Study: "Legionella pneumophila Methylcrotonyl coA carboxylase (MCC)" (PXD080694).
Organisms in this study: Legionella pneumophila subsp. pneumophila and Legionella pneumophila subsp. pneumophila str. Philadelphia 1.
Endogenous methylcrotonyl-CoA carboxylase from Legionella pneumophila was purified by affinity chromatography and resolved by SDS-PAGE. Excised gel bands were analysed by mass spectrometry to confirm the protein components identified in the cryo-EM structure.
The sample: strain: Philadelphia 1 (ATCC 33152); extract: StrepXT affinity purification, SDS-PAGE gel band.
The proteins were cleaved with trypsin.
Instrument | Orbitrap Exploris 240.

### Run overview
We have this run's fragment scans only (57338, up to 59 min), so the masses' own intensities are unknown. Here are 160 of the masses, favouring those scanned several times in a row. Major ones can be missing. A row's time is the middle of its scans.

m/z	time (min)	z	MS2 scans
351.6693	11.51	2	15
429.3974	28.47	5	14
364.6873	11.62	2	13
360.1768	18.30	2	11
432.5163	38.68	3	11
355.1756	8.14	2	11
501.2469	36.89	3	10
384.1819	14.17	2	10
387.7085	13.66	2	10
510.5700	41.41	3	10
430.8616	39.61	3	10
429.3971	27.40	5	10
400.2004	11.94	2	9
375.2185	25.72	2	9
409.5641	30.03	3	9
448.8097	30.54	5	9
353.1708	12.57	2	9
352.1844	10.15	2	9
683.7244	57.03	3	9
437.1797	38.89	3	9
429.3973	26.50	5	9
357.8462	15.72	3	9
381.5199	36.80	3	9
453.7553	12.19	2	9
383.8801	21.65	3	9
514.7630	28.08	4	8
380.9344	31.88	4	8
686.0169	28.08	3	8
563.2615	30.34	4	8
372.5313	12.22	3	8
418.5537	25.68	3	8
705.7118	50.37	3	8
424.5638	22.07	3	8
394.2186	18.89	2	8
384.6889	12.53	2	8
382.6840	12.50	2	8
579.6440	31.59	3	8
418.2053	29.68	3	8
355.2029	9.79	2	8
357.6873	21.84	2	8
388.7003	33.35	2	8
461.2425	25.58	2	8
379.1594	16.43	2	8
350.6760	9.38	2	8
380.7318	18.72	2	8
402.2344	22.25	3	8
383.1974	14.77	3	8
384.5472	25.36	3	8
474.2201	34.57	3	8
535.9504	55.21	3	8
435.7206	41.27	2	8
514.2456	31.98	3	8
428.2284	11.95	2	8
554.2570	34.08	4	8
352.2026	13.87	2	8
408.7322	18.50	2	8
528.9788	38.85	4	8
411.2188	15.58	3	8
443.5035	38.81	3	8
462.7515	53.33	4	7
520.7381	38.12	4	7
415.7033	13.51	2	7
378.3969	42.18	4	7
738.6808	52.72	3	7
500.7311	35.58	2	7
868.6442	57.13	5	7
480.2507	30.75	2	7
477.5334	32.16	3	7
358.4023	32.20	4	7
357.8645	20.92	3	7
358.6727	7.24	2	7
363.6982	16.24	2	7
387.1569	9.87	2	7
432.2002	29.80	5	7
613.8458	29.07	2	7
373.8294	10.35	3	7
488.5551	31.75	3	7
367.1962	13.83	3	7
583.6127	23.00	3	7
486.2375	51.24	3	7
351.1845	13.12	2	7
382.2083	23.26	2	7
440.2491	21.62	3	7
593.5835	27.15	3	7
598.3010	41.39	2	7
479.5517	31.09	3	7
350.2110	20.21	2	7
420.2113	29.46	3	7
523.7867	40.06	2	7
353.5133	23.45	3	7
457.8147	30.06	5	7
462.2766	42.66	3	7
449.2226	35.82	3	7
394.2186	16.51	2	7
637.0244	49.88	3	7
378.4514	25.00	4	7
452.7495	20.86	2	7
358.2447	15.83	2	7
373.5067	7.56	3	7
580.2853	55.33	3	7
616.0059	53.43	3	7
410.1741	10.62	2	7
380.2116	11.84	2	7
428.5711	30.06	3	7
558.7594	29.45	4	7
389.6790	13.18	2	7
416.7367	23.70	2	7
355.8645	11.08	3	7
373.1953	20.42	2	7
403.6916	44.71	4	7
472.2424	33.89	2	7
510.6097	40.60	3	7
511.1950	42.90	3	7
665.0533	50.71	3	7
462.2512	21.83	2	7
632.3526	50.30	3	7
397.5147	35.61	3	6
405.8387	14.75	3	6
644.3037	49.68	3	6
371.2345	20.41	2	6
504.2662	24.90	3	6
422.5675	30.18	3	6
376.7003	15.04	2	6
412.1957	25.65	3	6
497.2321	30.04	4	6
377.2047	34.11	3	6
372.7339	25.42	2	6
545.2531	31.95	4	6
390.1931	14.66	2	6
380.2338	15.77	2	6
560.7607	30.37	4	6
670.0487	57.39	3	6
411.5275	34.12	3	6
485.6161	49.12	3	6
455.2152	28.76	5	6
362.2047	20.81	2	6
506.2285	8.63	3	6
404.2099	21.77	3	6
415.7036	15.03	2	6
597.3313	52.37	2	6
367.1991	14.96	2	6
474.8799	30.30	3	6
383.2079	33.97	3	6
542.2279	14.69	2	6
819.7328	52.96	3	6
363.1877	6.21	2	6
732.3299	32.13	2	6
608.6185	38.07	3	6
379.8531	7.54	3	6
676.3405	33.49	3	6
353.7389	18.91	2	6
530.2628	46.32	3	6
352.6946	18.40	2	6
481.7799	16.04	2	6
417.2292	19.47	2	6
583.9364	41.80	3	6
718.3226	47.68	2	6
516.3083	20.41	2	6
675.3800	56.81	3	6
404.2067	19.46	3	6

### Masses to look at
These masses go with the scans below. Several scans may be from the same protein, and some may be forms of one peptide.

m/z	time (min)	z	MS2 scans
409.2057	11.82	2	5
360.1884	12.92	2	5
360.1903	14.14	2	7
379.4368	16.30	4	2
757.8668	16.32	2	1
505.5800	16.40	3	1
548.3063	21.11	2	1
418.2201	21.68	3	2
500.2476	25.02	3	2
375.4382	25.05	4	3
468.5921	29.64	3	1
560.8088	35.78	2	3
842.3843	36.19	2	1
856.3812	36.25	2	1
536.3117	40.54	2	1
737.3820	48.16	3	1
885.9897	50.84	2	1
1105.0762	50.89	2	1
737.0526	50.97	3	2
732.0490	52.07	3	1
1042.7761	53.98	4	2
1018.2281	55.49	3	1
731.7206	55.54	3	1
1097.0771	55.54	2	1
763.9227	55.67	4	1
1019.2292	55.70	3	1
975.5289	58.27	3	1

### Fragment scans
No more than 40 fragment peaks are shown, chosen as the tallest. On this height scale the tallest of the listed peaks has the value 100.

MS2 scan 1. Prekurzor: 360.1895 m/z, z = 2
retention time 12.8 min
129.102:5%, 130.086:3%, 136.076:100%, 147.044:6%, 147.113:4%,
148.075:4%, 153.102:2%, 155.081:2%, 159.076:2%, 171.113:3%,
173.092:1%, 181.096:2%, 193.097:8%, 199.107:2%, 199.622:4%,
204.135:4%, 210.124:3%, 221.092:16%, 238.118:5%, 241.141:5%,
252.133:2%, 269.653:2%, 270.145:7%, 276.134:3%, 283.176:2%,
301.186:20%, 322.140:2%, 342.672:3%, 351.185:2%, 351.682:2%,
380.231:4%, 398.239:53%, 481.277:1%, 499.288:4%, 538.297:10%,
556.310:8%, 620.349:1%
Fragment matches: {"147.113": "y1 +K", "204.135": "y2 +G", "301.186": "y3 +P", "398.239": "y4 +P", "199.622": "y4++", "499.288": "y5 +T", "556.310": "y6 +G", "221.092": "b2 +YG", "322.140": "b3 +T", "129.102": "y1-H2O", "130.086": "y1-NH3", "283.176": "y3-H2O", "380.231": "y4-H2O", "481.277": "y5-H2O", "241.141": "y5-H2O++", "538.297": "y6-H2O", "269.653": "y6-H2O++", "270.145": "y6-NH3++", "193.097": "a2", "351.185": "precursor-H2O++", "351.682": "precursor-NH3++", "155.081": "internal PG", "159.076": "internal GT", "171.113": "internal TP-CO", "181.096": "internal TP-H2O", "199.107": "internal TP", "252.133": "internal PPG", "136.076": "imm(Y)"}
Peptide call: YGTPPGK, 99%

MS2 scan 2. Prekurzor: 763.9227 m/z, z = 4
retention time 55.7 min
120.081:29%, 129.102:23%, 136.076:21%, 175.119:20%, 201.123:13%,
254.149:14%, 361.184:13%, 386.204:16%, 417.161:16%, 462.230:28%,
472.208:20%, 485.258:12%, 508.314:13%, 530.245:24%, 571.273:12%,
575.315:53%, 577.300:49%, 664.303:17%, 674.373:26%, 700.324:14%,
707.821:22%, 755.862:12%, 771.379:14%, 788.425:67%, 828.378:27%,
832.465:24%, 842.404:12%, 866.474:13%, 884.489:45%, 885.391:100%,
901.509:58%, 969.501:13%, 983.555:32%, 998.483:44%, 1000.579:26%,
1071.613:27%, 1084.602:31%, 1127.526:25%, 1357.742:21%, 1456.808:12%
Fragment matches: {"175.119": "y1 +R", "361.184": "y3 +GE", "462.230": "y4 +T", "575.315": "y5 +L", "788.425": "y7 +NV", "901.509": "y8 +I", "1000.579": "y9 +V", "1071.613": "y10 +A", "1357.742": "y13 +GTQ", "1456.808": "y14 +V", "577.300": "b5", "386.204": "b7++ +PP", "884.489": "b8 +L", "983.555": "b9 +V", "1084.602": "b10 +T", "866.474": "b8-H2O", "201.123": "internal VT", "508.314": "internal PPLVT", "136.076": "imm(Y)"}
Peptide call: KDLGYPPLVTPTSQVVGTQAVINVLTGER, 99%

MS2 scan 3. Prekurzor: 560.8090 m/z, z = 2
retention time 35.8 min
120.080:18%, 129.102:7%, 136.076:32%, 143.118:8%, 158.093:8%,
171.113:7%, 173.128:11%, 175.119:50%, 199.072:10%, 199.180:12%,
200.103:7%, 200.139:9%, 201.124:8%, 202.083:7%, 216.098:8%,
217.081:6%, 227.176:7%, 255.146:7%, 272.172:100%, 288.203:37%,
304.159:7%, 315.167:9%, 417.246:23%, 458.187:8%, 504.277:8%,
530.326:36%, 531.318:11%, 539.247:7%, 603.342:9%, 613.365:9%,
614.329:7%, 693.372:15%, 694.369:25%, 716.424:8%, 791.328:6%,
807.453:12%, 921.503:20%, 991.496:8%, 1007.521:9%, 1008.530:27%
Fragment matches: {"175.119": "y1 +R", "288.203": "y2 +L", "693.372": "y5 +YNQ", "1007.521": "y8 +SNL", "504.277": "y8++", "201.124": "b2 +IS", "315.167": "b3 +N", "158.093": "y1-NH3", "173.128": "a2", "136.076": "imm(Y)"}
Peptide call: ISNLYNQLR, 99%

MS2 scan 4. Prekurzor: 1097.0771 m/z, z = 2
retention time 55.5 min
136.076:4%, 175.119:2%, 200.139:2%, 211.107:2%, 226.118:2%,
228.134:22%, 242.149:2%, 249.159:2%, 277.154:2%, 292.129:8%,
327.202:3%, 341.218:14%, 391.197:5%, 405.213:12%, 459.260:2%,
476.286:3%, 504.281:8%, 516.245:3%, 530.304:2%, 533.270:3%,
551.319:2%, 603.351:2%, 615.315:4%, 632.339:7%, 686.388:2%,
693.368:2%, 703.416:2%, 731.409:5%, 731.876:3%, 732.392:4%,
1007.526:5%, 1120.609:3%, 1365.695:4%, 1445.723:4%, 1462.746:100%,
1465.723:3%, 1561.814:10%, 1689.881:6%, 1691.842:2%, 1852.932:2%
Compared with scan 3, this peptide measures about 1072.54 Da heavier. Shared peaks include that scan's y1, y5 and y8.
Fragment matches: {"175.119": "y1 +R", "530.304": "y4 +NQL", "693.368": "y5 +Y", "1007.526": "y8 +SNL", "1120.609": "y9 +I", "1365.695": "y12 +GGM", "1462.746": "y13 +P", "731.876": "y13++", "1561.814": "y14 +V", "1689.881": "y15 +Q", "1852.932": "y16 +Y", "228.134": "b2 +VQ", "341.218": "b3 +L", "504.281": "b4 +Y", "632.339": "b5 +Q", "731.409": "b6 +V", "1445.723": "y13-NH3", "211.107": "b2-NH3", "615.315": "b5-NH3", "200.139": "a2", "476.286": "a4", "703.416": "a6", "242.149": "internal QL", "249.159": "internal LY-CO", "277.154": "internal LY", "292.129": "internal YQ", "391.197": "internal YQV", "405.213": "internal QLY", "533.270": "internal QLYQ", "136.076": "imm(Y)"}
Peptide call: VQLYQVPGGMISNLYNQLR, 99%

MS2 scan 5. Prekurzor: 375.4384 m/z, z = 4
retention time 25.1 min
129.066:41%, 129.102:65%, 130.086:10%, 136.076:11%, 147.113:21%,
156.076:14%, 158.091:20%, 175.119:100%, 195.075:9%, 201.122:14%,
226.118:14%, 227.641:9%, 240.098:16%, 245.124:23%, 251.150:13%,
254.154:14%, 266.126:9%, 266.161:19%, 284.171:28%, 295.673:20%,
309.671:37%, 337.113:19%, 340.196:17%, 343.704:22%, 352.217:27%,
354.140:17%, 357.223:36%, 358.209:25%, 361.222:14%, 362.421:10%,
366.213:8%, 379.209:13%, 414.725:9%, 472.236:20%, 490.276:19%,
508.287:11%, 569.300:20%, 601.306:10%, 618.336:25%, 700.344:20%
Fragment matches: {"147.113": "y1 +K", "284.171": "y2 +H", "227.641": "y4++ +AV", "569.300": "y5 +D", "700.344": "y6 +M", "414.725": "y7++ +K", "472.236": "y8++ +D", "129.102": "y1-H2O", "130.086": "y1-NH3", "266.161": "y2-H2O", "366.213": "y3-NH3", "240.098": "b2-H2O", "354.140": "b3-H2O"}
Peptide call: EQNALDKMDAVHK, 99%

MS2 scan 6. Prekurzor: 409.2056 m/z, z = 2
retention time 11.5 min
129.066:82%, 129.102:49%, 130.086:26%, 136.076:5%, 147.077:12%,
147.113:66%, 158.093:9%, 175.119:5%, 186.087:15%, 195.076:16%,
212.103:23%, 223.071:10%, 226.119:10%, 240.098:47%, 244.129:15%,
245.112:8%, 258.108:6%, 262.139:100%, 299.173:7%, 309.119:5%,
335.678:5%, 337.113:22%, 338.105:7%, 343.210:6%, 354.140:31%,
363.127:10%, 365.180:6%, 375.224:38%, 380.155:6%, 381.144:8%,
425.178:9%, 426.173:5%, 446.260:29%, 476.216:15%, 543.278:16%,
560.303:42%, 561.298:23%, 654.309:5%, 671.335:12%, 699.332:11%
Fragment matches: {"147.113": "y1 +K", "262.139": "y2 +D", "375.224": "y3 +L", "446.260": "y4 +A", "560.303": "y5 +N", "258.108": "b2 +EQ", "129.102": "y1-H2O", "130.086": "y1-NH3", "244.129": "y2-H2O", "245.112": "y2-NH3", "543.278": "y5-NH3", "671.335": "y6-NH3", "335.678": "y6-H2O++", "240.098": "b2-H2O", "354.140": "b3-H2O", "425.178": "b4-H2O", "158.093": "internal NA-CO", "186.087": "internal NA", "299.173": "internal NAL"}
Peptide call: EQNALDK, 99%

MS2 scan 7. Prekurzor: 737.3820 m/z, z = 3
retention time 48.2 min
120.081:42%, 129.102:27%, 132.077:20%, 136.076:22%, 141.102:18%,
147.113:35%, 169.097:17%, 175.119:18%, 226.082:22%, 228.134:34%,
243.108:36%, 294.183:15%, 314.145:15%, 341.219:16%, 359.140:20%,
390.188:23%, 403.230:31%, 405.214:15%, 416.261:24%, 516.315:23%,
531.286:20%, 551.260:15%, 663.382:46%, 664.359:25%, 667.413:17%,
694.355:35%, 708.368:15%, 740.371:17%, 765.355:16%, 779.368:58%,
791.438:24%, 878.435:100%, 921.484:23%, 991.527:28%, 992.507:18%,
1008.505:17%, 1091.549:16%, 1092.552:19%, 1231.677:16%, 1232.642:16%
Compared with scan 4, the neutral mass is about 16.98 Da heavier. The peaks in common include scan 4's b2, b3 and y1. Moved by the same mass, divided by the ion's charge: scan 4's y13++ to 740.371.
Fragment matches: {"175.119": "y1 +R", "416.261": "y3 +QL", "531.286": "y4 +N[+0.9840]", "694.355": "y5 +Y", "921.484": "y7 +NL", "1008.505": "y8 +S", "740.371": "y13++", "228.134": "b2 +VQ", "341.219": "b3 +L", "708.368": "y13-CH4SO++", "359.140": "internal PGGM[+15.9949]", "405.214": "internal QLY", "136.076": "imm(Y)"}
Peptide call: VQLYQVPGGM[+15.9949]ISNLYN[+0.9840]QLR, 55% / VQLYQVP[+15.9949]GGMISNLYN[+0.9840]QLR, 40%
The site of the modification is ambiguous.

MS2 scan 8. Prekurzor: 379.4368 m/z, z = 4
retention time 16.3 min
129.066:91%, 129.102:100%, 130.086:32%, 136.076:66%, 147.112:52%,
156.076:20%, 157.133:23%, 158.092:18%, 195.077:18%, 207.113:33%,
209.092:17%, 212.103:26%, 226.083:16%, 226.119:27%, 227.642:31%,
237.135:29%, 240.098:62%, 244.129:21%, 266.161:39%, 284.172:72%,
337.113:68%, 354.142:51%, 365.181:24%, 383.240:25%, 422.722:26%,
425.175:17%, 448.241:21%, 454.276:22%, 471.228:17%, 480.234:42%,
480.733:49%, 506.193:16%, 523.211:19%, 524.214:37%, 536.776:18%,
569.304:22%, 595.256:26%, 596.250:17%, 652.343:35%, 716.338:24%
Compared with scan 5, this peptide measures about 15.99 Da heavier. The peaks in common include scan 5's y1, y2, y4++ and y5. Shifted by that mass, divided by the ion's charge: that scan's y6 to 716.338, y7++ to 422.722, y8++ to 480.234.
Fragment matches: {"147.112": "y1 +K", "284.172": "y2 +H", "383.240": "y3 +V", "454.276": "y4 +A", "227.642": "y4++", "569.304": "y5 +D", "716.338": "y6 +M[+15.9949]", "422.722": "y7++ +K", "480.234": "y8++ +D", "536.776": "y9++ +L", "129.102": "y1-H2O", "130.086": "y1-NH3", "266.161": "y2-H2O", "652.343": "y6-CH4SO", "471.228": "y8-H2O++", "240.098": "b2-H2O", "354.142": "b3-H2O", "425.175": "b4-H2O", "506.193": "internal DKM[+15.9949]D", "480.733": "y8++ isotope"}
Peptide call: EQNALDKM[+15.9949]DAVHK, 99%

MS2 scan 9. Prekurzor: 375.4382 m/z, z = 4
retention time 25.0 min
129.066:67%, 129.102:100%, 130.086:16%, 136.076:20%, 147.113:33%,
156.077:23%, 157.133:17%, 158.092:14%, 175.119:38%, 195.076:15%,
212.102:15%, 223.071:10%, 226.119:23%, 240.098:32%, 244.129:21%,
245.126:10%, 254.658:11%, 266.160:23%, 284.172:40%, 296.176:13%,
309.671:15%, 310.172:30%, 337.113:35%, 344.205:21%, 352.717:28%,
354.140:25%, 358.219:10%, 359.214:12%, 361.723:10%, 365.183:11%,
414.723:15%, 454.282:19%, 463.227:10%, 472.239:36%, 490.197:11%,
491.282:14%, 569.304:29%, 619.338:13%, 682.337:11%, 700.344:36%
The same precursor as scan 5 and at about the same time. The peaks in common include scan 5's y1, y2, y5, y6, y7++ and y8++.
Fragment matches: {"147.113": "y1 +K", "284.172": "y2 +H", "454.282": "y4 +AV", "569.304": "y5 +D", "700.344": "y6 +M", "414.723": "y7++ +K", "472.239": "y8++ +D", "129.102": "y1-H2O", "130.086": "y1-NH3", "266.160": "y2-H2O", "682.337": "y6-H2O", "240.098": "b2-H2O", "354.140": "b3-H2O", "490.197": "internal DKMD"}
Peptide call: EQNALDKMDAVHK, 99%

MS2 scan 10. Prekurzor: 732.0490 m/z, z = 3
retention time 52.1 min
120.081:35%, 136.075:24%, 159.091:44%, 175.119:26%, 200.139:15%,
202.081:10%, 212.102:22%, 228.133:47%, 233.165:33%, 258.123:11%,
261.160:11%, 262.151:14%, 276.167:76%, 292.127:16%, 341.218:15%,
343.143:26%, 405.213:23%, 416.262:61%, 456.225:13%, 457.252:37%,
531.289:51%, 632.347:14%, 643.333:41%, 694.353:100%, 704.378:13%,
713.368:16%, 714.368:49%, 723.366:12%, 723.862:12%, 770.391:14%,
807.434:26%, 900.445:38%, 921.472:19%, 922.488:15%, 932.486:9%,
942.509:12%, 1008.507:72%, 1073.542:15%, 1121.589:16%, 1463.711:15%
Compared with scan 4, the neutral mass is about 0.99 Da heavier. Shared peaks include scan 4's b2, b3, b5 and y1. Moved by the same mass: scan 4's y4 to 531.289, y5 to 694.353, y8 to 1008.507, y9 to 1121.589, y13 to 1463.711.
Fragment matches: {"175.119": "y1 +R", "416.262": "y3 +QL", "531.289": "y4 +N[+0.9840]", "694.353": "y5 +Y", "807.434": "y6 +L", "921.472": "y7 +N", "1008.507": "y8 +S", "1121.589": "y9 +I", "1463.711": "y13", "228.133": "b2 +VQ", "341.218": "b3 +L", "632.347": "b5 +YQ", "942.509": "b9", "1073.542": "b10 +M", "723.366": "y13-H2O++", "723.862": "y13-NH3++", "714.368": "b6-NH3", "200.139": "a2", "202.081": "internal SN", "212.102": "internal PGG", "292.127": "internal YQ", "343.143": "internal PGGM", "405.213": "internal QLY", "456.225": "internal PGGMI", "136.075": "imm(Y)"}
Peptide call: VQLYQVPGGMISNLYN[+0.9840]QLR, 98%

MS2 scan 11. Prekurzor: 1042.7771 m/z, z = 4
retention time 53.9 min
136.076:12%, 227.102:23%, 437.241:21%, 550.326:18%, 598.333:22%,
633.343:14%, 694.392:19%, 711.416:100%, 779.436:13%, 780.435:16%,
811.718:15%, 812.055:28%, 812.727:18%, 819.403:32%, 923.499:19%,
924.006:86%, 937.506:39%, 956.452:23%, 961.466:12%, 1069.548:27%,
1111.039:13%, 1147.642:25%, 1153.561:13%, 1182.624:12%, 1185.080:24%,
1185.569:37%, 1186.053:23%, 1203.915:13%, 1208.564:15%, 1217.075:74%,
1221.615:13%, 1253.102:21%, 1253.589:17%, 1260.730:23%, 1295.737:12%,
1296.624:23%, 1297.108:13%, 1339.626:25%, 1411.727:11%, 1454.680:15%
Fragment matches: {"633.343": "y5", "819.403": "y7 +GE", "956.452": "y8 +H", "1069.548": "y9 +L", "1182.624": "y10 +I", "1111.039": "y19++", "1217.075": "y21++ +PD", "811.718": "y21+++", "1339.626": "y24++ +SSA", "598.333": "b5", "711.416": "b6 +I", "937.506": "b8 +PE", "1147.642": "b10 +PL", "1260.730": "b11 +L", "1185.080": "y21-CH4SO++", "1208.564": "y21-NH3++", "694.392": "b6-NH3", "780.435": "b14-NH3++", "1296.624": "b24-H2O++", "1297.108": "b24-NH3++", "227.102": "internal PE", "437.241": "internal IPEP", "550.326": "internal PEPLL", "136.076": "imm(Y)", "812.055": "y21+++ isotope"}
Peptide call: KNNQLIPEPLLTQSSAPDNSVM[+15.9949]SEFDIILHGESYHVK isolated at M+1, 85% / something unlisted, 15%

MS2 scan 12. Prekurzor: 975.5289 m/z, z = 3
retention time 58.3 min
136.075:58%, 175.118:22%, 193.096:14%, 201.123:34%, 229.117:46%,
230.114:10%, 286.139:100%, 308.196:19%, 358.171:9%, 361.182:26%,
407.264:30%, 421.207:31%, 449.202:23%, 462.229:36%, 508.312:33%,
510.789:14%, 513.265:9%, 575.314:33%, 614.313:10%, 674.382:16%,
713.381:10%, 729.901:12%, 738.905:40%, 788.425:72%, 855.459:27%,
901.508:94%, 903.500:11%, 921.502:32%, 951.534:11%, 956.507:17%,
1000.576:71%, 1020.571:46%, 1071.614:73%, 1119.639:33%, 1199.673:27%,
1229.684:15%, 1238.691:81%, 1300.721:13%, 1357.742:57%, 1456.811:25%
Compared with scan 2, the neutral mass is about 128.10 Da lighter. The peaks in common include scan 2's y4, y5, y7, y8, y9, y10, y13 and y14. Shifted by that mass: that scan's b5 to 449.202 (b4 here), b9 to 855.459 (b8 here), b10 to 956.507 (b9 here).
Fragment matches: {"175.118": "y1 +R", "361.182": "y3 +GE", "462.229": "y4 +T", "575.314": "y5 +L", "674.382": "y6 +V", "788.425": "y7 +N", "901.508": "y8 +I", "1000.576": "y9 +V", "1071.614": "y10 +A", "1199.673": "y11 +Q", "1300.721": "y12 +T", "1357.742": "y13 +G", "1456.811": "y14 +V", "1238.691": "y24++", "229.117": "b2 +DL", "286.139": "b3 +G", "449.202": "b4 +Y", "855.459": "b8", "956.507": "b9 +T", "1229.684": "y24-H2O++", "201.123": "a2", "421.207": "a4", "230.114": "internal TQ", "308.196": "internal PPL", "358.171": "internal GTQA", "407.264": "internal PPLV", "508.312": "internal PPLVT", "513.265": "internal PTSQV", "136.075": "imm(Y)"}
Peptide call: DLGYPPLVTPTSQVVGTQAVINVLTGER, 99%

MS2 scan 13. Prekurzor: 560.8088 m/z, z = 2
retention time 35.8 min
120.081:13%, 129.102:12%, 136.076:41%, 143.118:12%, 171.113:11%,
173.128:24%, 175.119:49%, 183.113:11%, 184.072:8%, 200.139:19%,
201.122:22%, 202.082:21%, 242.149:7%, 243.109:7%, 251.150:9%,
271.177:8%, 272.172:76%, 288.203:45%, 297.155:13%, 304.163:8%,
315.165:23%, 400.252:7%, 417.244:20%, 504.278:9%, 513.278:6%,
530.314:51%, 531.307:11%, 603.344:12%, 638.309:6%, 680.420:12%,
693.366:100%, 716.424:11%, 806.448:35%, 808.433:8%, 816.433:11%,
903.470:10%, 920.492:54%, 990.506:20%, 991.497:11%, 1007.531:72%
The same precursor as scan 3 and at about the same time. Recurring here: scan 3's b2, b3, y1, y2, y5 and y8.
Fragment matches: {"175.119": "y1 +R", "288.203": "y2 +L", "693.366": "y5 +YNQ", "806.448": "y6 +L", "920.492": "y7 +N", "1007.531": "y8 +S", "201.122": "b2 +IS", "315.165": "b3 +N", "271.177": "y2-NH3", "513.278": "y4-NH3", "903.470": "y7-NH3", "990.506": "y8-NH3", "183.113": "b2-H2O", "297.155": "b3-H2O", "173.128": "a2", "184.072": "internal SN-H2O", "202.082": "internal SN", "242.149": "internal QL", "243.109": "internal NQ", "136.076": "imm(Y)"}
Peptide call: ISNLYNQLR, 99%

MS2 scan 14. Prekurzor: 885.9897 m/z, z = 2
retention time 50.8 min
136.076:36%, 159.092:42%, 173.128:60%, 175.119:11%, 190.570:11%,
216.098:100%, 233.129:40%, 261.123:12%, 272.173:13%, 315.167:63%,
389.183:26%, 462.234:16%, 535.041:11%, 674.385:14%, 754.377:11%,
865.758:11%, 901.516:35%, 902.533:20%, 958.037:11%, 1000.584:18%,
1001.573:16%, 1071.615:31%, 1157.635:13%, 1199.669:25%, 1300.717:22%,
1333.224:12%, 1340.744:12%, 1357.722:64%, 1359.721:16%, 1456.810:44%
Relative to scan 12, the neutral mass is about 1153.60 Da lighter. Shared peaks include scan 12's y6, y8, y9, y10, y11, y12, y13 and y14.
Fragment matches: {"175.119": "y1 +R", "462.234": "y4 +TGE", "674.385": "y6 +VL", "901.516": "y8 +IN", "1000.584": "y9 +V", "1071.615": "y10 +A", "1199.669": "y11 +Q", "1300.717": "y12 +T", "1357.722": "y13 +G", "1456.810": "y14 +V", "216.098": "b2 +SQ", "315.167": "b3 +V", "754.377": "b8-NH3"}
Peptide call: SQVVGTQAVINVLTGER, 99%

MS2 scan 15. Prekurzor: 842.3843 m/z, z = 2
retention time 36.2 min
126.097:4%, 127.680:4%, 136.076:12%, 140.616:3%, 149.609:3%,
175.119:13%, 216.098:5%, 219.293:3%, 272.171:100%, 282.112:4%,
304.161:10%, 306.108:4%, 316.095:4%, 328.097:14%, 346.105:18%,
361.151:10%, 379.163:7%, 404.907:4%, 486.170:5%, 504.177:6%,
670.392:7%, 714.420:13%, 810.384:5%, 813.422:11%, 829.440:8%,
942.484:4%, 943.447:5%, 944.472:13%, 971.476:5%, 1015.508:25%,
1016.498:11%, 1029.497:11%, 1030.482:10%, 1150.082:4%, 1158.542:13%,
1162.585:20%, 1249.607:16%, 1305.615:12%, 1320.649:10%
Fragment matches: {"175.119": "y1 +R", "272.171": "y2 +P", "813.422": "y7", "1029.497": "y9 +SE", "1158.542": "y10 +E", "1305.615": "y11 +F", "379.163": "b3 +YSQ", "361.151": "b3-H2O", "216.098": "internal SQ", "136.076": "imm(Y)"}
Peptide call: YSQFESEAQNIDPR, 90%

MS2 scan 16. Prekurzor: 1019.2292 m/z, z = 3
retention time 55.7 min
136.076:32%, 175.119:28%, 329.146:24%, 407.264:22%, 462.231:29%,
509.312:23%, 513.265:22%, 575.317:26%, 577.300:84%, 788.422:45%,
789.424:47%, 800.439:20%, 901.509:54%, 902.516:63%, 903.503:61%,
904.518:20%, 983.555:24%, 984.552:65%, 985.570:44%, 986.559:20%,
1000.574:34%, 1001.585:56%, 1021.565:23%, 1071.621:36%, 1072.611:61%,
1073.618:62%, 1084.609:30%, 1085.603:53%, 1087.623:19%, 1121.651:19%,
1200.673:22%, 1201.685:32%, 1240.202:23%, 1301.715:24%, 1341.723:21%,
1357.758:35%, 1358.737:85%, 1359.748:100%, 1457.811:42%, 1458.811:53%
Fragment matches: {"175.119": "y1 +R", "462.231": "y4 +TGE", "575.317": "y5 +L", "788.422": "y7 +NV", "901.509": "y8 +I", "1000.574": "y9 +V", "1071.621": "y10 +A", "1200.673": "y11 +Q[+0.9840]", "1301.715": "y12 +T", "1358.737": "y13 +G", "1457.811": "y14 +V", "1085.603": "y21++", "577.300": "b5", "983.555": "b9", "1084.609": "b10 +T", "1341.723": "y13-NH3", "407.264": "internal PPLV", "513.265": "internal PTSQV", "136.076": "imm(Y)", "789.424": "y7 isotope", "902.516": "y8 isotope", "984.552": "b9 isotope", "1001.585": "y9 isotope", "1201.685": "y11 isotope", "1359.748": "y13 isotope", "1458.811": "y14 isotope"}
Peptide call: KDLGYPPLVTPTSQVVGTQ[+0.9840]AVINVLTGER isolated at M+2, 75% / KDLGYPPLVTPTSQVVGTQAVINVLTGER isolated at M+3, 15%
Deamidation and a 13C precursor both add about 1 Da.

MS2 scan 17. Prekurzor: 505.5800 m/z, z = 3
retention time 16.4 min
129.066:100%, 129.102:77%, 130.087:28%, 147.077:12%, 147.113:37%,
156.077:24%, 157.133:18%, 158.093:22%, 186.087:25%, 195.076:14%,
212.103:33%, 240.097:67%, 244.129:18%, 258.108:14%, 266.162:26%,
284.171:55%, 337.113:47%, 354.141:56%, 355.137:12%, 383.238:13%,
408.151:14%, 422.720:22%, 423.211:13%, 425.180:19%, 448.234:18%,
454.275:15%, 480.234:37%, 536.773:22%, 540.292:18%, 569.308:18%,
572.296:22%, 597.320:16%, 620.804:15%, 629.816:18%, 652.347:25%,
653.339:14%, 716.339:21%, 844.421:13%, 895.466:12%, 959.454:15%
The same neutral mass as scan 8, at another charge and at about the same time. Shared peaks include scan 8's y2, y3, y4, y5, y6, y7++, y8++ and y9++.
Fragment matches: {"147.113": "y1 +K", "284.171": "y2 +H", "383.238": "y3 +V", "454.275": "y4 +A", "569.308": "y5 +D", "716.339": "y6 +M[+15.9949]", "844.421": "y7 +K", "422.720": "y7++", "959.454": "y8 +D", "480.234": "y8++", "536.773": "y9++ +L", "572.296": "y10++ +A", "258.108": "b2 +EQ", "129.102": "y1-H2O", "130.087": "y1-NH3", "266.162": "y2-H2O", "895.466": "y8-CH4SO", "448.234": "y8-CH4SO++", "540.292": "y10-CH4SO++", "620.804": "y11-NH3++", "240.097": "b2-H2O", "354.141": "b3-H2O", "425.180": "b4-H2O", "158.093": "internal NA-CO", "186.087": "internal NA", "244.129": "internal DK"}
Peptide call: EQNALDKM[+15.9949]DAVHK, 99%

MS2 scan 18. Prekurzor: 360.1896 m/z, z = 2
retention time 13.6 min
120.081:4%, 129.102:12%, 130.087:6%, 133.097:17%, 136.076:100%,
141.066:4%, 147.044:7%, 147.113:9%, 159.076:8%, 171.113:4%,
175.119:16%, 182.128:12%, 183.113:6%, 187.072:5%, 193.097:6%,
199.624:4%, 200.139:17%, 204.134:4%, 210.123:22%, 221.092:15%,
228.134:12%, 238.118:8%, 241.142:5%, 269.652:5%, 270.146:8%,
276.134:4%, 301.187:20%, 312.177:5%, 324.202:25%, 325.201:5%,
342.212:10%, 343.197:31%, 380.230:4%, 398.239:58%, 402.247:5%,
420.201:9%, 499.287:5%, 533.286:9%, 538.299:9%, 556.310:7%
The same precursor as scan 1. Recurring here: that scan's b2, y1, y2, y3, y4, y4++, y5 and y6.
Fragment matches: {"147.113": "y1 +K", "204.134": "y2 +G", "301.187": "y3 +P", "398.239": "y4 +P", "199.624": "y4++", "499.287": "y5 +T", "556.310": "y6 +G", "221.092": "b2 +YG", "129.102": "y1-H2O", "130.087": "y1-NH3", "380.230": "y4-H2O", "241.142": "y5-H2O++", "538.299": "y6-H2O", "269.652": "y6-H2O++", "270.146": "y6-NH3++", "193.097": "a2", "141.066": "internal GT-H2O", "159.076": "internal GT", "136.076": "imm(Y)"}
Peptide call: YGTPPGK, 99%

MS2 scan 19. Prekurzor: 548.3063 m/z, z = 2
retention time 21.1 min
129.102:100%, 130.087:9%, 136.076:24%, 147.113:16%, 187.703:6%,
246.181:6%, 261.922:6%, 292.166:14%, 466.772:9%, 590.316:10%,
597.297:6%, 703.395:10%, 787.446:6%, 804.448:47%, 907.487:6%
Fragment matches: {"147.113": "y1 +K", "246.181": "y2 +V", "590.316": "y5 +TNE", "703.395": "y6 +I", "804.448": "y7 +T", "466.772": "y8++ +K", "292.166": "b2 +YK", "129.102": "y1-H2O", "130.087": "y1-NH3", "136.076": "imm(Y)"}
Peptide call: YKTITNEVK, 98%

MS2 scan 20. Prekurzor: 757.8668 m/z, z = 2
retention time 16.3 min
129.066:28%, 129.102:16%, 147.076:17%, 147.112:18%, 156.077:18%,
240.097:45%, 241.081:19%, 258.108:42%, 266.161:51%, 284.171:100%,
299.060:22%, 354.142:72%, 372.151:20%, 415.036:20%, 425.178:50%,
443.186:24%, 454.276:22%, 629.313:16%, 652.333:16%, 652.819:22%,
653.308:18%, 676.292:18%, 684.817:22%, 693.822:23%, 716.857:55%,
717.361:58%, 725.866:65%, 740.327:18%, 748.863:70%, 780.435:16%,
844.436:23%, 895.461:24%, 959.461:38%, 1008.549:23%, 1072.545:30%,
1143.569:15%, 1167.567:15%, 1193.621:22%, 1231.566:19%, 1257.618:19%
The same neutral mass as scan 17, at another charge and at about the same time. The peaks in common include that scan's b2, y1, y2, y4, y7 and y8.
Fragment matches: {"147.112": "y1 +K", "284.171": "y2 +H", "454.276": "y4 +AV", "844.436": "y7 +KM[+15.9949]D", "959.461": "y8 +D", "1072.545": "y9 +L", "1143.569": "y10 +A", "1257.618": "y11 +N", "629.313": "y11++", "258.108": "b2 +EQ", "372.151": "b3 +N", "443.186": "b4 +A", "1231.566": "b11", "684.817": "b12++ +H", "129.102": "y1-H2O", "266.161": "y2-H2O", "780.435": "y7-CH4SO", "895.461": "y8-CH4SO", "1008.549": "y9-CH4SO", "1193.621": "y11-CH4SO", "240.097": "b2-H2O", "241.081": "b2-NH3", "354.142": "b3-H2O", "425.178": "b4-H2O", "1167.567": "b11-CH4SO", "676.292": "b12-NH3++", "725.866": "precursor-CH4SO++", "748.863": "precursor-H2O++"}
Peptide call: EQNALDKM[+15.9949]DAVHK, 99%

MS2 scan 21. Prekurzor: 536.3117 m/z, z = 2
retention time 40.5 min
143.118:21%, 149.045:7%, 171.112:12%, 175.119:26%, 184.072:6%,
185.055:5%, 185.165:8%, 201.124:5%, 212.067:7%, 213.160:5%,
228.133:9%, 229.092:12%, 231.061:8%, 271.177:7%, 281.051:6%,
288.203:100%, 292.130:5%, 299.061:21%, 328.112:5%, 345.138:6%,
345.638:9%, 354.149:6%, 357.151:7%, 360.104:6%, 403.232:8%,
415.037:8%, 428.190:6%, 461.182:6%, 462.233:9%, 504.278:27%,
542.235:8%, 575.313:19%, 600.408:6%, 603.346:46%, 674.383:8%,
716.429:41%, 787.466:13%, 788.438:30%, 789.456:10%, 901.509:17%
Compared with scan 14, this peptide measures about 699.36 Da lighter. Recurring here: that scan's y1, y4, y6 and y8.
Fragment matches: {"175.119": "y1 +R", "462.233": "y4 +TGE", "575.313": "y5 +L", "674.383": "y6 +V", "788.438": "y7 +N", "901.509": "y8 +I", "171.112": "b2 +AV", "143.118": "a2"}
Peptide call: AVINVLTGER, 99%

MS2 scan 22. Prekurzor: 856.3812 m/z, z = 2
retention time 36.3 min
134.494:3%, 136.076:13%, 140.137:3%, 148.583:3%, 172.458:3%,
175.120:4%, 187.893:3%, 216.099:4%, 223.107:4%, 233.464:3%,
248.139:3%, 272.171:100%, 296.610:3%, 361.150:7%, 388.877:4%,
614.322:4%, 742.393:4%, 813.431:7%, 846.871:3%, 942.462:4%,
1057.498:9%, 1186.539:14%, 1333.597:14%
Compared with scan 15, this peptide measures about 27.99 Da heavier. Recurring here: scan 15's y1, y2 and y7. Shifted by that mass: scan 15's y9 to 1057.498, y10 to 1186.539, y11 to 1333.597.
Fragment matches: {"175.120": "y1 +R", "272.171": "y2 +P", "614.322": "y5 +NID", "742.393": "y6 +Q", "813.431": "y7 +A", "942.462": "y8 +E", "1057.498": "y9 +S[+27.9949]", "1186.539": "y10 +E", "1333.597": "y11 +F", "361.150": "b3-H2O", "223.107": "a2", "216.099": "internal SQ", "136.076": "imm(Y)"}
Peptide call: YSQFES[+27.9949]EAQNIDPR, 90%

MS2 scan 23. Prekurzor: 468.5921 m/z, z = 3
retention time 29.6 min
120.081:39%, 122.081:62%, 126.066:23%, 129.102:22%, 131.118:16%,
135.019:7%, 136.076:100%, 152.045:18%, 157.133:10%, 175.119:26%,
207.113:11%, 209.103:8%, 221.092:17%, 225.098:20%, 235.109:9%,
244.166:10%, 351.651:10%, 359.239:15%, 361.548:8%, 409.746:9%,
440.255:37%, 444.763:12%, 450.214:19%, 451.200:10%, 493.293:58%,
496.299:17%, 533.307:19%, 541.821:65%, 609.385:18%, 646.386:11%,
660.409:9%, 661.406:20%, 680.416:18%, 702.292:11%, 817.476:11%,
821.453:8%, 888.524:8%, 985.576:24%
Relative to scan 18, this peptide measures about 684.39 Da heavier. Recurring here: that scan's b2. Moved by the same mass, divided by the ion's charge: that scan's y2 to 888.524 (y8 here), y3 to 985.576 (y9 here), y4++ to 541.821 (y10++ here).
Fragment matches: {"175.119": "y1 +R", "359.239": "y3 +AL", "533.307": "y5 +SS", "646.386": "y6 +I", "888.524": "y8 +GK[+57.0215]", "444.763": "y8++", "985.576": "y9 +P", "493.293": "y9++", "541.821": "y10++ +P", "361.548": "y10+++", "221.092": "b2 +YG", "136.076": "imm(Y)"}
Peptide call: YGTPPGK[+57.0215]ISSALR, 75% / something unlisted, 25%

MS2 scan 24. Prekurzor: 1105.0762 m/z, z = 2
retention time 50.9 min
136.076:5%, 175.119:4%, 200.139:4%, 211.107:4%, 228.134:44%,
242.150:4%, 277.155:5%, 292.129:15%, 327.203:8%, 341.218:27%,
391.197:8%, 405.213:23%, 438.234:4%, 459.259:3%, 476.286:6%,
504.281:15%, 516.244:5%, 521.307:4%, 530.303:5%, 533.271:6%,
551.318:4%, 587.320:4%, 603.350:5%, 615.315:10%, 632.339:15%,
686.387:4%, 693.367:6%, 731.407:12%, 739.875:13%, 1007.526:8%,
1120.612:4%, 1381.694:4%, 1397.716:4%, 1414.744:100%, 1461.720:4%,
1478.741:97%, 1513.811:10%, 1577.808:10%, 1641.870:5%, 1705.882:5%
Against scan 4, the neutral mass is about 16.00 Da heavier. The peaks in common include that scan's b4, b5, b6, y1, y4, y5, y8 and y9. Moved by the same mass, divided by the ion's charge: that scan's y12 to 1381.694, y13 to 1478.741, y13++ to 739.875, y14 to 1577.808, y15 to 1705.882.
Fragment matches: {"175.119": "y1 +R", "530.303": "y4 +NQL", "693.367": "y5 +Y", "1007.526": "y8 +SNL", "1120.612": "y9 +I", "1381.694": "y12 +GGM[+15.9949]", "1478.741": "y13 +P", "739.875": "y13++", "1577.808": "y14 +V", "1705.882": "y15 +Q", "228.134": "b2 +VQ", "341.218": "b3 +L", "504.281": "b4 +Y", "632.339": "b5 +Q", "731.407": "b6 +V", "1414.744": "y13-CH4SO", "1461.720": "y13-NH3", "1513.811": "y14-CH4SO", "1641.870": "y15-CH4SO", "211.107": "b2-NH3", "615.315": "b5-NH3", "200.139": "a2", "476.286": "a4", "242.150": "internal QL", "277.155": "internal LY", "292.129": "internal YQ", "391.197": "internal YQV", "405.213": "internal QLY", "533.271": "internal QLYQ", "136.076": "imm(Y)"}
Peptide call: VQLYQVPGGM[+15.9949]ISNLYNQLR, 99%

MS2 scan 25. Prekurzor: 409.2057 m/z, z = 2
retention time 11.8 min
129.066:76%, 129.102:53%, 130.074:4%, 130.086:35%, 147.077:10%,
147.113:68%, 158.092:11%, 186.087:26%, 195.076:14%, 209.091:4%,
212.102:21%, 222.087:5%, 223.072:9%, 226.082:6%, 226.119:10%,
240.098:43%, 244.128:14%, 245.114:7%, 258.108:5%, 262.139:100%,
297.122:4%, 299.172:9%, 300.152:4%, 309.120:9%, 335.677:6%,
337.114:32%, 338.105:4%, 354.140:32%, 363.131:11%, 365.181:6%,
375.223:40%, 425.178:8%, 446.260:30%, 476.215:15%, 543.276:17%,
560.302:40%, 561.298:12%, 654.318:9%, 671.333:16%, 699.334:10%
The same precursor as scan 6 and at about the same time. Recurring here: that scan's b2, y1, y2, y3, y4 and y5.
Fragment matches: {"147.113": "y1 +K", "262.139": "y2 +D", "375.223": "y3 +L", "446.260": "y4 +A", "560.302": "y5 +N", "258.108": "b2 +EQ", "129.102": "y1-H2O", "130.086": "y1-NH3", "244.128": "y2-H2O", "245.114": "y2-NH3", "543.276": "y5-NH3", "671.333": "y6-NH3", "335.677": "y6-H2O++", "240.098": "b2-H2O", "354.140": "b3-H2O", "425.178": "b4-H2O", "158.092": "internal NA-CO", "186.087": "internal NA", "299.172": "internal NAL", "300.152": "internal ALD"}
Peptide call: EQNALDK, 99%

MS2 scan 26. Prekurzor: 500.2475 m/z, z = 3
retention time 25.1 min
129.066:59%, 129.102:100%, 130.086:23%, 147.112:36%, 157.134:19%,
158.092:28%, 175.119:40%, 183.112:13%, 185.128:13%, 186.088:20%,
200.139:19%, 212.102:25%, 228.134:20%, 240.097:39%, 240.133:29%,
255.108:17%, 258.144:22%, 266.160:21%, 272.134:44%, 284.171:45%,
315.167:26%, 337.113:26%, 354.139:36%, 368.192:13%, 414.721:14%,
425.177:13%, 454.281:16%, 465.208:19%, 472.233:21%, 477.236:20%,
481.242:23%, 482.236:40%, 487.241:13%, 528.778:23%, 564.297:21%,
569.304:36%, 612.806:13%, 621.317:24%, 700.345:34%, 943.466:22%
Same neutral mass as scan 9, in a different charge state and at about the same time. Shared peaks include that scan's y1, y2, y4, y5, y6, y7++ and y8++.
Fragment matches: {"147.112": "y1 +K", "284.171": "y2 +H", "454.281": "y4 +AV", "569.304": "y5 +D", "700.345": "y6 +M", "414.721": "y7++ +K", "943.466": "y8 +D", "472.233": "y8++", "528.778": "y9++ +L", "564.297": "y10++ +A", "621.317": "y11++ +N", "129.102": "y1-H2O", "130.086": "y1-NH3", "266.160": "y2-H2O", "612.806": "y11-NH3++", "240.097": "b2-H2O", "354.139": "b3-H2O", "425.177": "b4-H2O"}
Peptide call: EQNALDKMDAVHK, 99%

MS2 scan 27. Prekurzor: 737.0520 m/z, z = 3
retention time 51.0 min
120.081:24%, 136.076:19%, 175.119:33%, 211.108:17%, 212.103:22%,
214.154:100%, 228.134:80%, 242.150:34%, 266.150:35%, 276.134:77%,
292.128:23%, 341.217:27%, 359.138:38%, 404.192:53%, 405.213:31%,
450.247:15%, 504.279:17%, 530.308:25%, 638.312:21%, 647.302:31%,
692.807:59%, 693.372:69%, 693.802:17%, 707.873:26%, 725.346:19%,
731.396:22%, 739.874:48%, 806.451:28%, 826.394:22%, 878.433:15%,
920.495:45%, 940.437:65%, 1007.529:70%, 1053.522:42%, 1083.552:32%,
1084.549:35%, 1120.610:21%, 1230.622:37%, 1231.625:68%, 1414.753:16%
The same neutral mass as scan 24, in a different charge state and at about the same time. Recurring here: scan 24's b4, b6, y1, y4, y5, y8, y9 and y13++.
Fragment matches: {"175.119": "y1 +R", "530.308": "y4 +NQL", "693.372": "y5 +Y", "806.451": "y6 +L", "920.495": "y7 +N", "1007.529": "y8 +S", "1120.610": "y9 +I", "739.874": "y13++", "228.134": "b2 +VQ", "341.217": "b3 +L", "504.279": "b4 +Y", "731.396": "b6 +QV", "707.873": "y13-CH4SO++", "211.108": "b2-NH3", "212.103": "internal PGG", "359.138": "internal PGGM[+15.9949]", "405.213": "internal QLY", "136.076": "imm(Y)"}
Peptide call: VQLYQVPGGM[+15.9949]ISNLYNQLR, 95% / VQLYQVP[+15.9949]GGMISNLYNQLR, 5%
The site of the modification is ambiguous.

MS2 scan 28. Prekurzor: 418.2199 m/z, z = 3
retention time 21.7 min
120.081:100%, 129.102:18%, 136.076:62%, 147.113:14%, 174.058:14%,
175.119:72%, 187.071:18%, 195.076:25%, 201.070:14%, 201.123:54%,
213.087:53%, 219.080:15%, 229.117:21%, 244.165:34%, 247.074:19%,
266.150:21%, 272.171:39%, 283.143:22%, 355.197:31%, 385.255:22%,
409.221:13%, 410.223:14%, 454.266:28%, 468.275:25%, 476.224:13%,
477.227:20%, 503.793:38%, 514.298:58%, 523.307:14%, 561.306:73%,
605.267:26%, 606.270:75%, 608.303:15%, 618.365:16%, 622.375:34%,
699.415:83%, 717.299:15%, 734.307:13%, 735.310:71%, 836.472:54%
Fragment matches: {"175.119": "y1 +R", "272.171": "y2 +P", "385.255": "y3 +I", "514.298": "y4 +E", "699.415": "y5 +K[+57.0215]", "836.472": "y6 +H", "468.275": "y7++ +V", "503.793": "y8++ +A", "561.306": "y9++ +D", "247.074": "b2 +MD", "410.223": "y6-NH3++", "219.080": "a2"}
Peptide call: MDAVHK[+57.0215]EIPR, 90%

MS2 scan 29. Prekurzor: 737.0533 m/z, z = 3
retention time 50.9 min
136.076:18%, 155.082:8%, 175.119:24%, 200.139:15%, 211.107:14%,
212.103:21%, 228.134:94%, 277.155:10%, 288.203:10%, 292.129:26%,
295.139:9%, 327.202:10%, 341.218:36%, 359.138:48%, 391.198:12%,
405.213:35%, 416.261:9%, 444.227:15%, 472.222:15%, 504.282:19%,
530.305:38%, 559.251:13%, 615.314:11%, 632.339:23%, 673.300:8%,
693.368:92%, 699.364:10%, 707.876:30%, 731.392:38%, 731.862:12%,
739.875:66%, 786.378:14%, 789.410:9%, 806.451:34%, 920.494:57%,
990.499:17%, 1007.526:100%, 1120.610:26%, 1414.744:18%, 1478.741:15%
The same neutral mass as scan 24, at another charge and at about the same time. Shared peaks include that scan's b5, y1, y4, y5, y8, y9, y13 and y13++.
Fragment matches: {"175.119": "y1 +R", "288.203": "y2 +L", "416.261": "y3 +Q", "530.305": "y4 +N", "693.368": "y5 +Y", "806.451": "y6 +L", "920.494": "y7 +N", "1007.526": "y8 +S", "1120.610": "y9 +I", "1478.741": "y13", "739.875": "y13++", "789.410": "y14++ +V", "228.134": "b2 +VQ", "341.218": "b3 +L", "504.282": "b4 +Y", "632.339": "b5 +Q", "990.499": "y8-NH3", "1414.744": "y13-CH4SO", "707.876": "y13-CH4SO++", "211.107": "b2-NH3", "615.314": "b5-NH3", "200.139": "a2", "155.082": "internal PG", "212.103": "internal PGG", "277.155": "internal LY", "292.129": "internal YQ", "359.138": "internal PGGM[+15.9949]", "391.198": "internal YQV", "405.213": "internal QLY", "472.222": "internal PGGM[+15.9949]I", "559.251": "internal PGGM[+15.9949]IS", "136.076": "imm(Y)"}
Peptide call: VQLYQVPGGM[+15.9949]ISNLYNQLR, 90% / VQLYQVP[+15.9949]GGMISNLYNQLR, 10%
The site of the modification is ambiguous.

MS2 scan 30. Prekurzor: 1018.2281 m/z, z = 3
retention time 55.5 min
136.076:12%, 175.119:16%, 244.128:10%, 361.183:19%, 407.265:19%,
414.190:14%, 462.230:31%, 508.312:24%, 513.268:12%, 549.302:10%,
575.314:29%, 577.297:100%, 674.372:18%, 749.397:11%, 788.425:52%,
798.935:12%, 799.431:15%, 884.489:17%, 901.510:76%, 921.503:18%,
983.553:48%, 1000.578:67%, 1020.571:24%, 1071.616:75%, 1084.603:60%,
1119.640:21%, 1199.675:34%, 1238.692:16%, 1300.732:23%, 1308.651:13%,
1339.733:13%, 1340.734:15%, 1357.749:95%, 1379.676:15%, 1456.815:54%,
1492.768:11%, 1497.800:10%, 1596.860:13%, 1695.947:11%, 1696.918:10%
Same neutral mass as scan 2, in a different charge state and at about the same time. Shared peaks include that scan's y4, y5, y7, y8, y9, y10, y13 and y14.
Fragment matches: {"175.119": "y1 +R", "361.183": "y3 +GE", "462.230": "y4 +T", "575.314": "y5 +L", "788.425": "y7 +NV", "901.510": "y8 +I", "1000.578": "y9 +V", "1071.616": "y10 +A", "1199.675": "y11 +Q", "1300.732": "y12 +T", "1357.749": "y13 +G", "1456.815": "y14 +V", "1238.692": "y24++", "244.128": "b2 +KD", "577.297": "b5 +LGY", "884.489": "b8 +PPL", "983.553": "b9 +V", "1084.603": "b10 +T", "1497.800": "b14", "749.397": "b14++", "1596.860": "b15 +V", "798.935": "b15++", "1695.947": "b16 +V", "1339.733": "y13-H2O", "549.302": "a5", "407.265": "internal PPLV", "508.312": "internal PPLVT", "513.268": "internal PTSQV", "136.076": "imm(Y)", "799.431": "b15++ isotope", "1340.734": "y13-H2O isotope"}
Peptide call: KDLGYPPLVTPTSQVVGTQAVINVLTGER, 99%

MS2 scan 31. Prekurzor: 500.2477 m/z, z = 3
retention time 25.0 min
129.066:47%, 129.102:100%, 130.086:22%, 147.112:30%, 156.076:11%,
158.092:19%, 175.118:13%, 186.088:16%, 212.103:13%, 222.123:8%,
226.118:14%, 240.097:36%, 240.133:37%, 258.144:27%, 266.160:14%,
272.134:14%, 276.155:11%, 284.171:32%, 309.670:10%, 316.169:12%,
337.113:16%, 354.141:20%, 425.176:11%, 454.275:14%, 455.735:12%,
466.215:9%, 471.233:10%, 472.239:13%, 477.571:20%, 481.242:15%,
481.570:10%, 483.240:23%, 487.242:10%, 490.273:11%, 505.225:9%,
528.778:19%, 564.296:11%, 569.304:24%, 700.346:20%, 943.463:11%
Same precursor as scan 26 and at about the same time. Recurring here: that scan's y2, y4, y5, y6, y8, y8++, y9++ and y10++.
Fragment matches: {"147.112": "y1 +K", "284.171": "y2 +H", "454.275": "y4 +AV", "569.304": "y5 +D", "700.346": "y6 +M", "943.463": "y8 +DK", "472.239": "y8++", "528.778": "y9++ +L", "564.296": "y10++ +A", "129.102": "y1-H2O", "130.086": "y1-NH3", "266.160": "y2-H2O", "276.155": "y5-H2O++", "240.097": "b2-H2O", "354.141": "b3-H2O", "425.176": "b4-H2O"}
Peptide call: EQNALDKMDAVHK, 99%

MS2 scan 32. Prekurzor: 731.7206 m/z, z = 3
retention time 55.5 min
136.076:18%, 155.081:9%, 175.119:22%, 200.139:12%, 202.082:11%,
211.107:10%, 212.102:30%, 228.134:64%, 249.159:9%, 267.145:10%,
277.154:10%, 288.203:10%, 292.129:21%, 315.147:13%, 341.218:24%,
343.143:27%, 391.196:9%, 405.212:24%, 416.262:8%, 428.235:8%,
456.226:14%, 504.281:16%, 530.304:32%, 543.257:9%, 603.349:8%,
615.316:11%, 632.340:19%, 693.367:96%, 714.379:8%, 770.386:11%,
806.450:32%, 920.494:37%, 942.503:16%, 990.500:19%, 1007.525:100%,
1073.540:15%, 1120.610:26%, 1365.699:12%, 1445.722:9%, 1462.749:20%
Same neutral mass as scan 4, in a different charge state and at about the same time. The peaks in common include scan 4's b5, y1, y4, y5, y8, y9, y12 and y13.
Fragment matches: {"175.119": "y1 +R", "288.203": "y2 +L", "416.262": "y3 +Q", "530.304": "y4 +N", "693.367": "y5 +Y", "806.450": "y6 +L", "920.494": "y7 +N", "1007.525": "y8 +S", "1120.610": "y9 +I", "1365.699": "y12 +GGM", "1462.749": "y13 +P", "228.134": "b2 +VQ", "341.218": "b3 +L", "504.281": "b4 +Y", "632.340": "b5 +Q", "942.503": "b9", "1073.540": "b10 +M", "990.500": "y8-NH3", "1445.722": "y13-NH3", "211.107": "b2-NH3", "615.316": "b5-NH3", "714.379": "b6-NH3", "200.139": "a2", "155.081": "internal PG", "202.082": "internal SN", "212.102": "internal PGG", "249.159": "internal LY-CO", "277.154": "internal LY", "292.129": "internal YQ", "343.143": "internal PGGM", "391.196": "internal YQV", "405.212": "internal QLY", "456.226": "internal PGGMI", "543.257": "internal PGGMIS", "136.076": "imm(Y)"}
Peptide call: VQLYQVPGGMISNLYNQLR, 99%

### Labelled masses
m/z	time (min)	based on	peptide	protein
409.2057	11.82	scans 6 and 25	EQNALDK	Oxaloacetate decarboxylase alpha subunit (Q5ZYA6)
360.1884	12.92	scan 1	YGTPPGK	Oxaloacetate decarboxylase alpha subunit (Q5ZYA6)
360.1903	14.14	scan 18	YGTPPGK	Oxaloacetate decarboxylase alpha subunit (Q5ZYA6)
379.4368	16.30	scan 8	EQNALDKM[+15.9949]DAVHK	Oxaloacetate decarboxylase alpha subunit (Q5ZYA6)
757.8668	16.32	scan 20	EQNALDKM[+15.9949]DAVHK	Oxaloacetate decarboxylase alpha subunit (Q5ZYA6)
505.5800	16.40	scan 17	EQNALDKM[+15.9949]DAVHK	Oxaloacetate decarboxylase alpha subunit (Q5ZYA6)
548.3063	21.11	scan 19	YKTITNEVK	Oxaloacetate decarboxylase alpha subunit (Q5ZYA6)
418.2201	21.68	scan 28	MDAVHK[+57.0215]EIPR	Oxaloacetate decarboxylase alpha subunit (Q5ZYA6)
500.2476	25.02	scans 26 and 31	EQNALDKMDAVHK	Oxaloacetate decarboxylase alpha subunit (Q5ZYA6)
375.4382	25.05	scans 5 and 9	EQNALDKMDAVHK	Oxaloacetate decarboxylase alpha subunit (Q5ZYA6)
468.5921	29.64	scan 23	YGTPPGK[+57.0215]ISSALR (uncertain)	Oxaloacetate decarboxylase alpha subunit (Q5ZYA6), if the peptide is right
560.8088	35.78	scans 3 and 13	ISNLYNQLR	Oxaloacetate decarboxylase alpha subunit (Q5ZYA6)
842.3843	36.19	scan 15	YSQFESEAQNIDPR	Oxaloacetate decarboxylase alpha subunit (Q5ZYA6)
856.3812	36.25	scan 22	YSQFES[+27.9949]EAQNIDPR	Oxaloacetate decarboxylase alpha subunit (Q5ZYA6)
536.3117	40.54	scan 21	AVINVLTGER	Oxaloacetate decarboxylase alpha subunit (Q5ZYA6)
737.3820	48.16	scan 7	VQLYQVPGGM[+15.9949]ISNLYN[+0.9840]QLR (site uncertain)	Oxaloacetate decarboxylase alpha subunit (Q5ZYA6)
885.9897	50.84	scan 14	SQVVGTQAVINVLTGER	Oxaloacetate decarboxylase alpha subunit (Q5ZYA6)
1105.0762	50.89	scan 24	VQLYQVPGGM[+15.9949]ISNLYNQLR	Oxaloacetate decarboxylase alpha subunit (Q5ZYA6)
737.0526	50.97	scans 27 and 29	VQLYQVPGGM[+15.9949]ISNLYNQLR (site uncertain)	Oxaloacetate decarboxylase alpha subunit (Q5ZYA6)
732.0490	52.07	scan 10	VQLYQVPGGMISNLYN[+0.9840]QLR	Oxaloacetate decarboxylase alpha subunit (Q5ZYA6)
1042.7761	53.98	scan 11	KNNQLIPEPLLTQSSAPDNSVM[+15.9949]SEFDIILHGESYHVK isolated at M+1	Oxaloacetate decarboxylase alpha subunit (Q5ZYA6)
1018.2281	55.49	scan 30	KDLGYPPLVTPTSQVVGTQAVINVLTGER	Oxaloacetate decarboxylase alpha subunit (Q5ZYA6)
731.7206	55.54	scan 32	VQLYQVPGGMISNLYNQLR	Oxaloacetate decarboxylase alpha subunit (Q5ZYA6)
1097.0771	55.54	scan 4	VQLYQVPGGMISNLYNQLR	Oxaloacetate decarboxylase alpha subunit (Q5ZYA6)
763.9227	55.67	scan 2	KDLGYPPLVTPTSQVVGTQAVINVLTGER	Oxaloacetate decarboxylase alpha subunit (Q5ZYA6)
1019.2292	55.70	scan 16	KDLGYPPLVTPTSQVVGTQ[+0.9840]AVINVLTGER isolated at M+2 (uncertain)	Oxaloacetate decarboxylase alpha subunit (Q5ZYA6)
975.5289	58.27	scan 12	DLGYPPLVTPTSQVVGTQAVINVLTGER	Oxaloacetate decarboxylase alpha subunit (Q5ZYA6)

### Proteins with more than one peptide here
- Scans 1, 2, 3, 4, 5, 6, 7, 8, 9, 10, 11, 12, 13, 14, 15, 16, 17, 18, 19, 20, 21, 22, 24, 25, 26, 27, 28, 29, 30, 31 and 32: 13 peptides of Oxaloacetate decarboxylase alpha subunit (lpg0466, Q5ZYA6). These scans cover residues 283-332, 335-372, 379-385 and 448-484 of its 602 residues. Scan 23 may belong here too.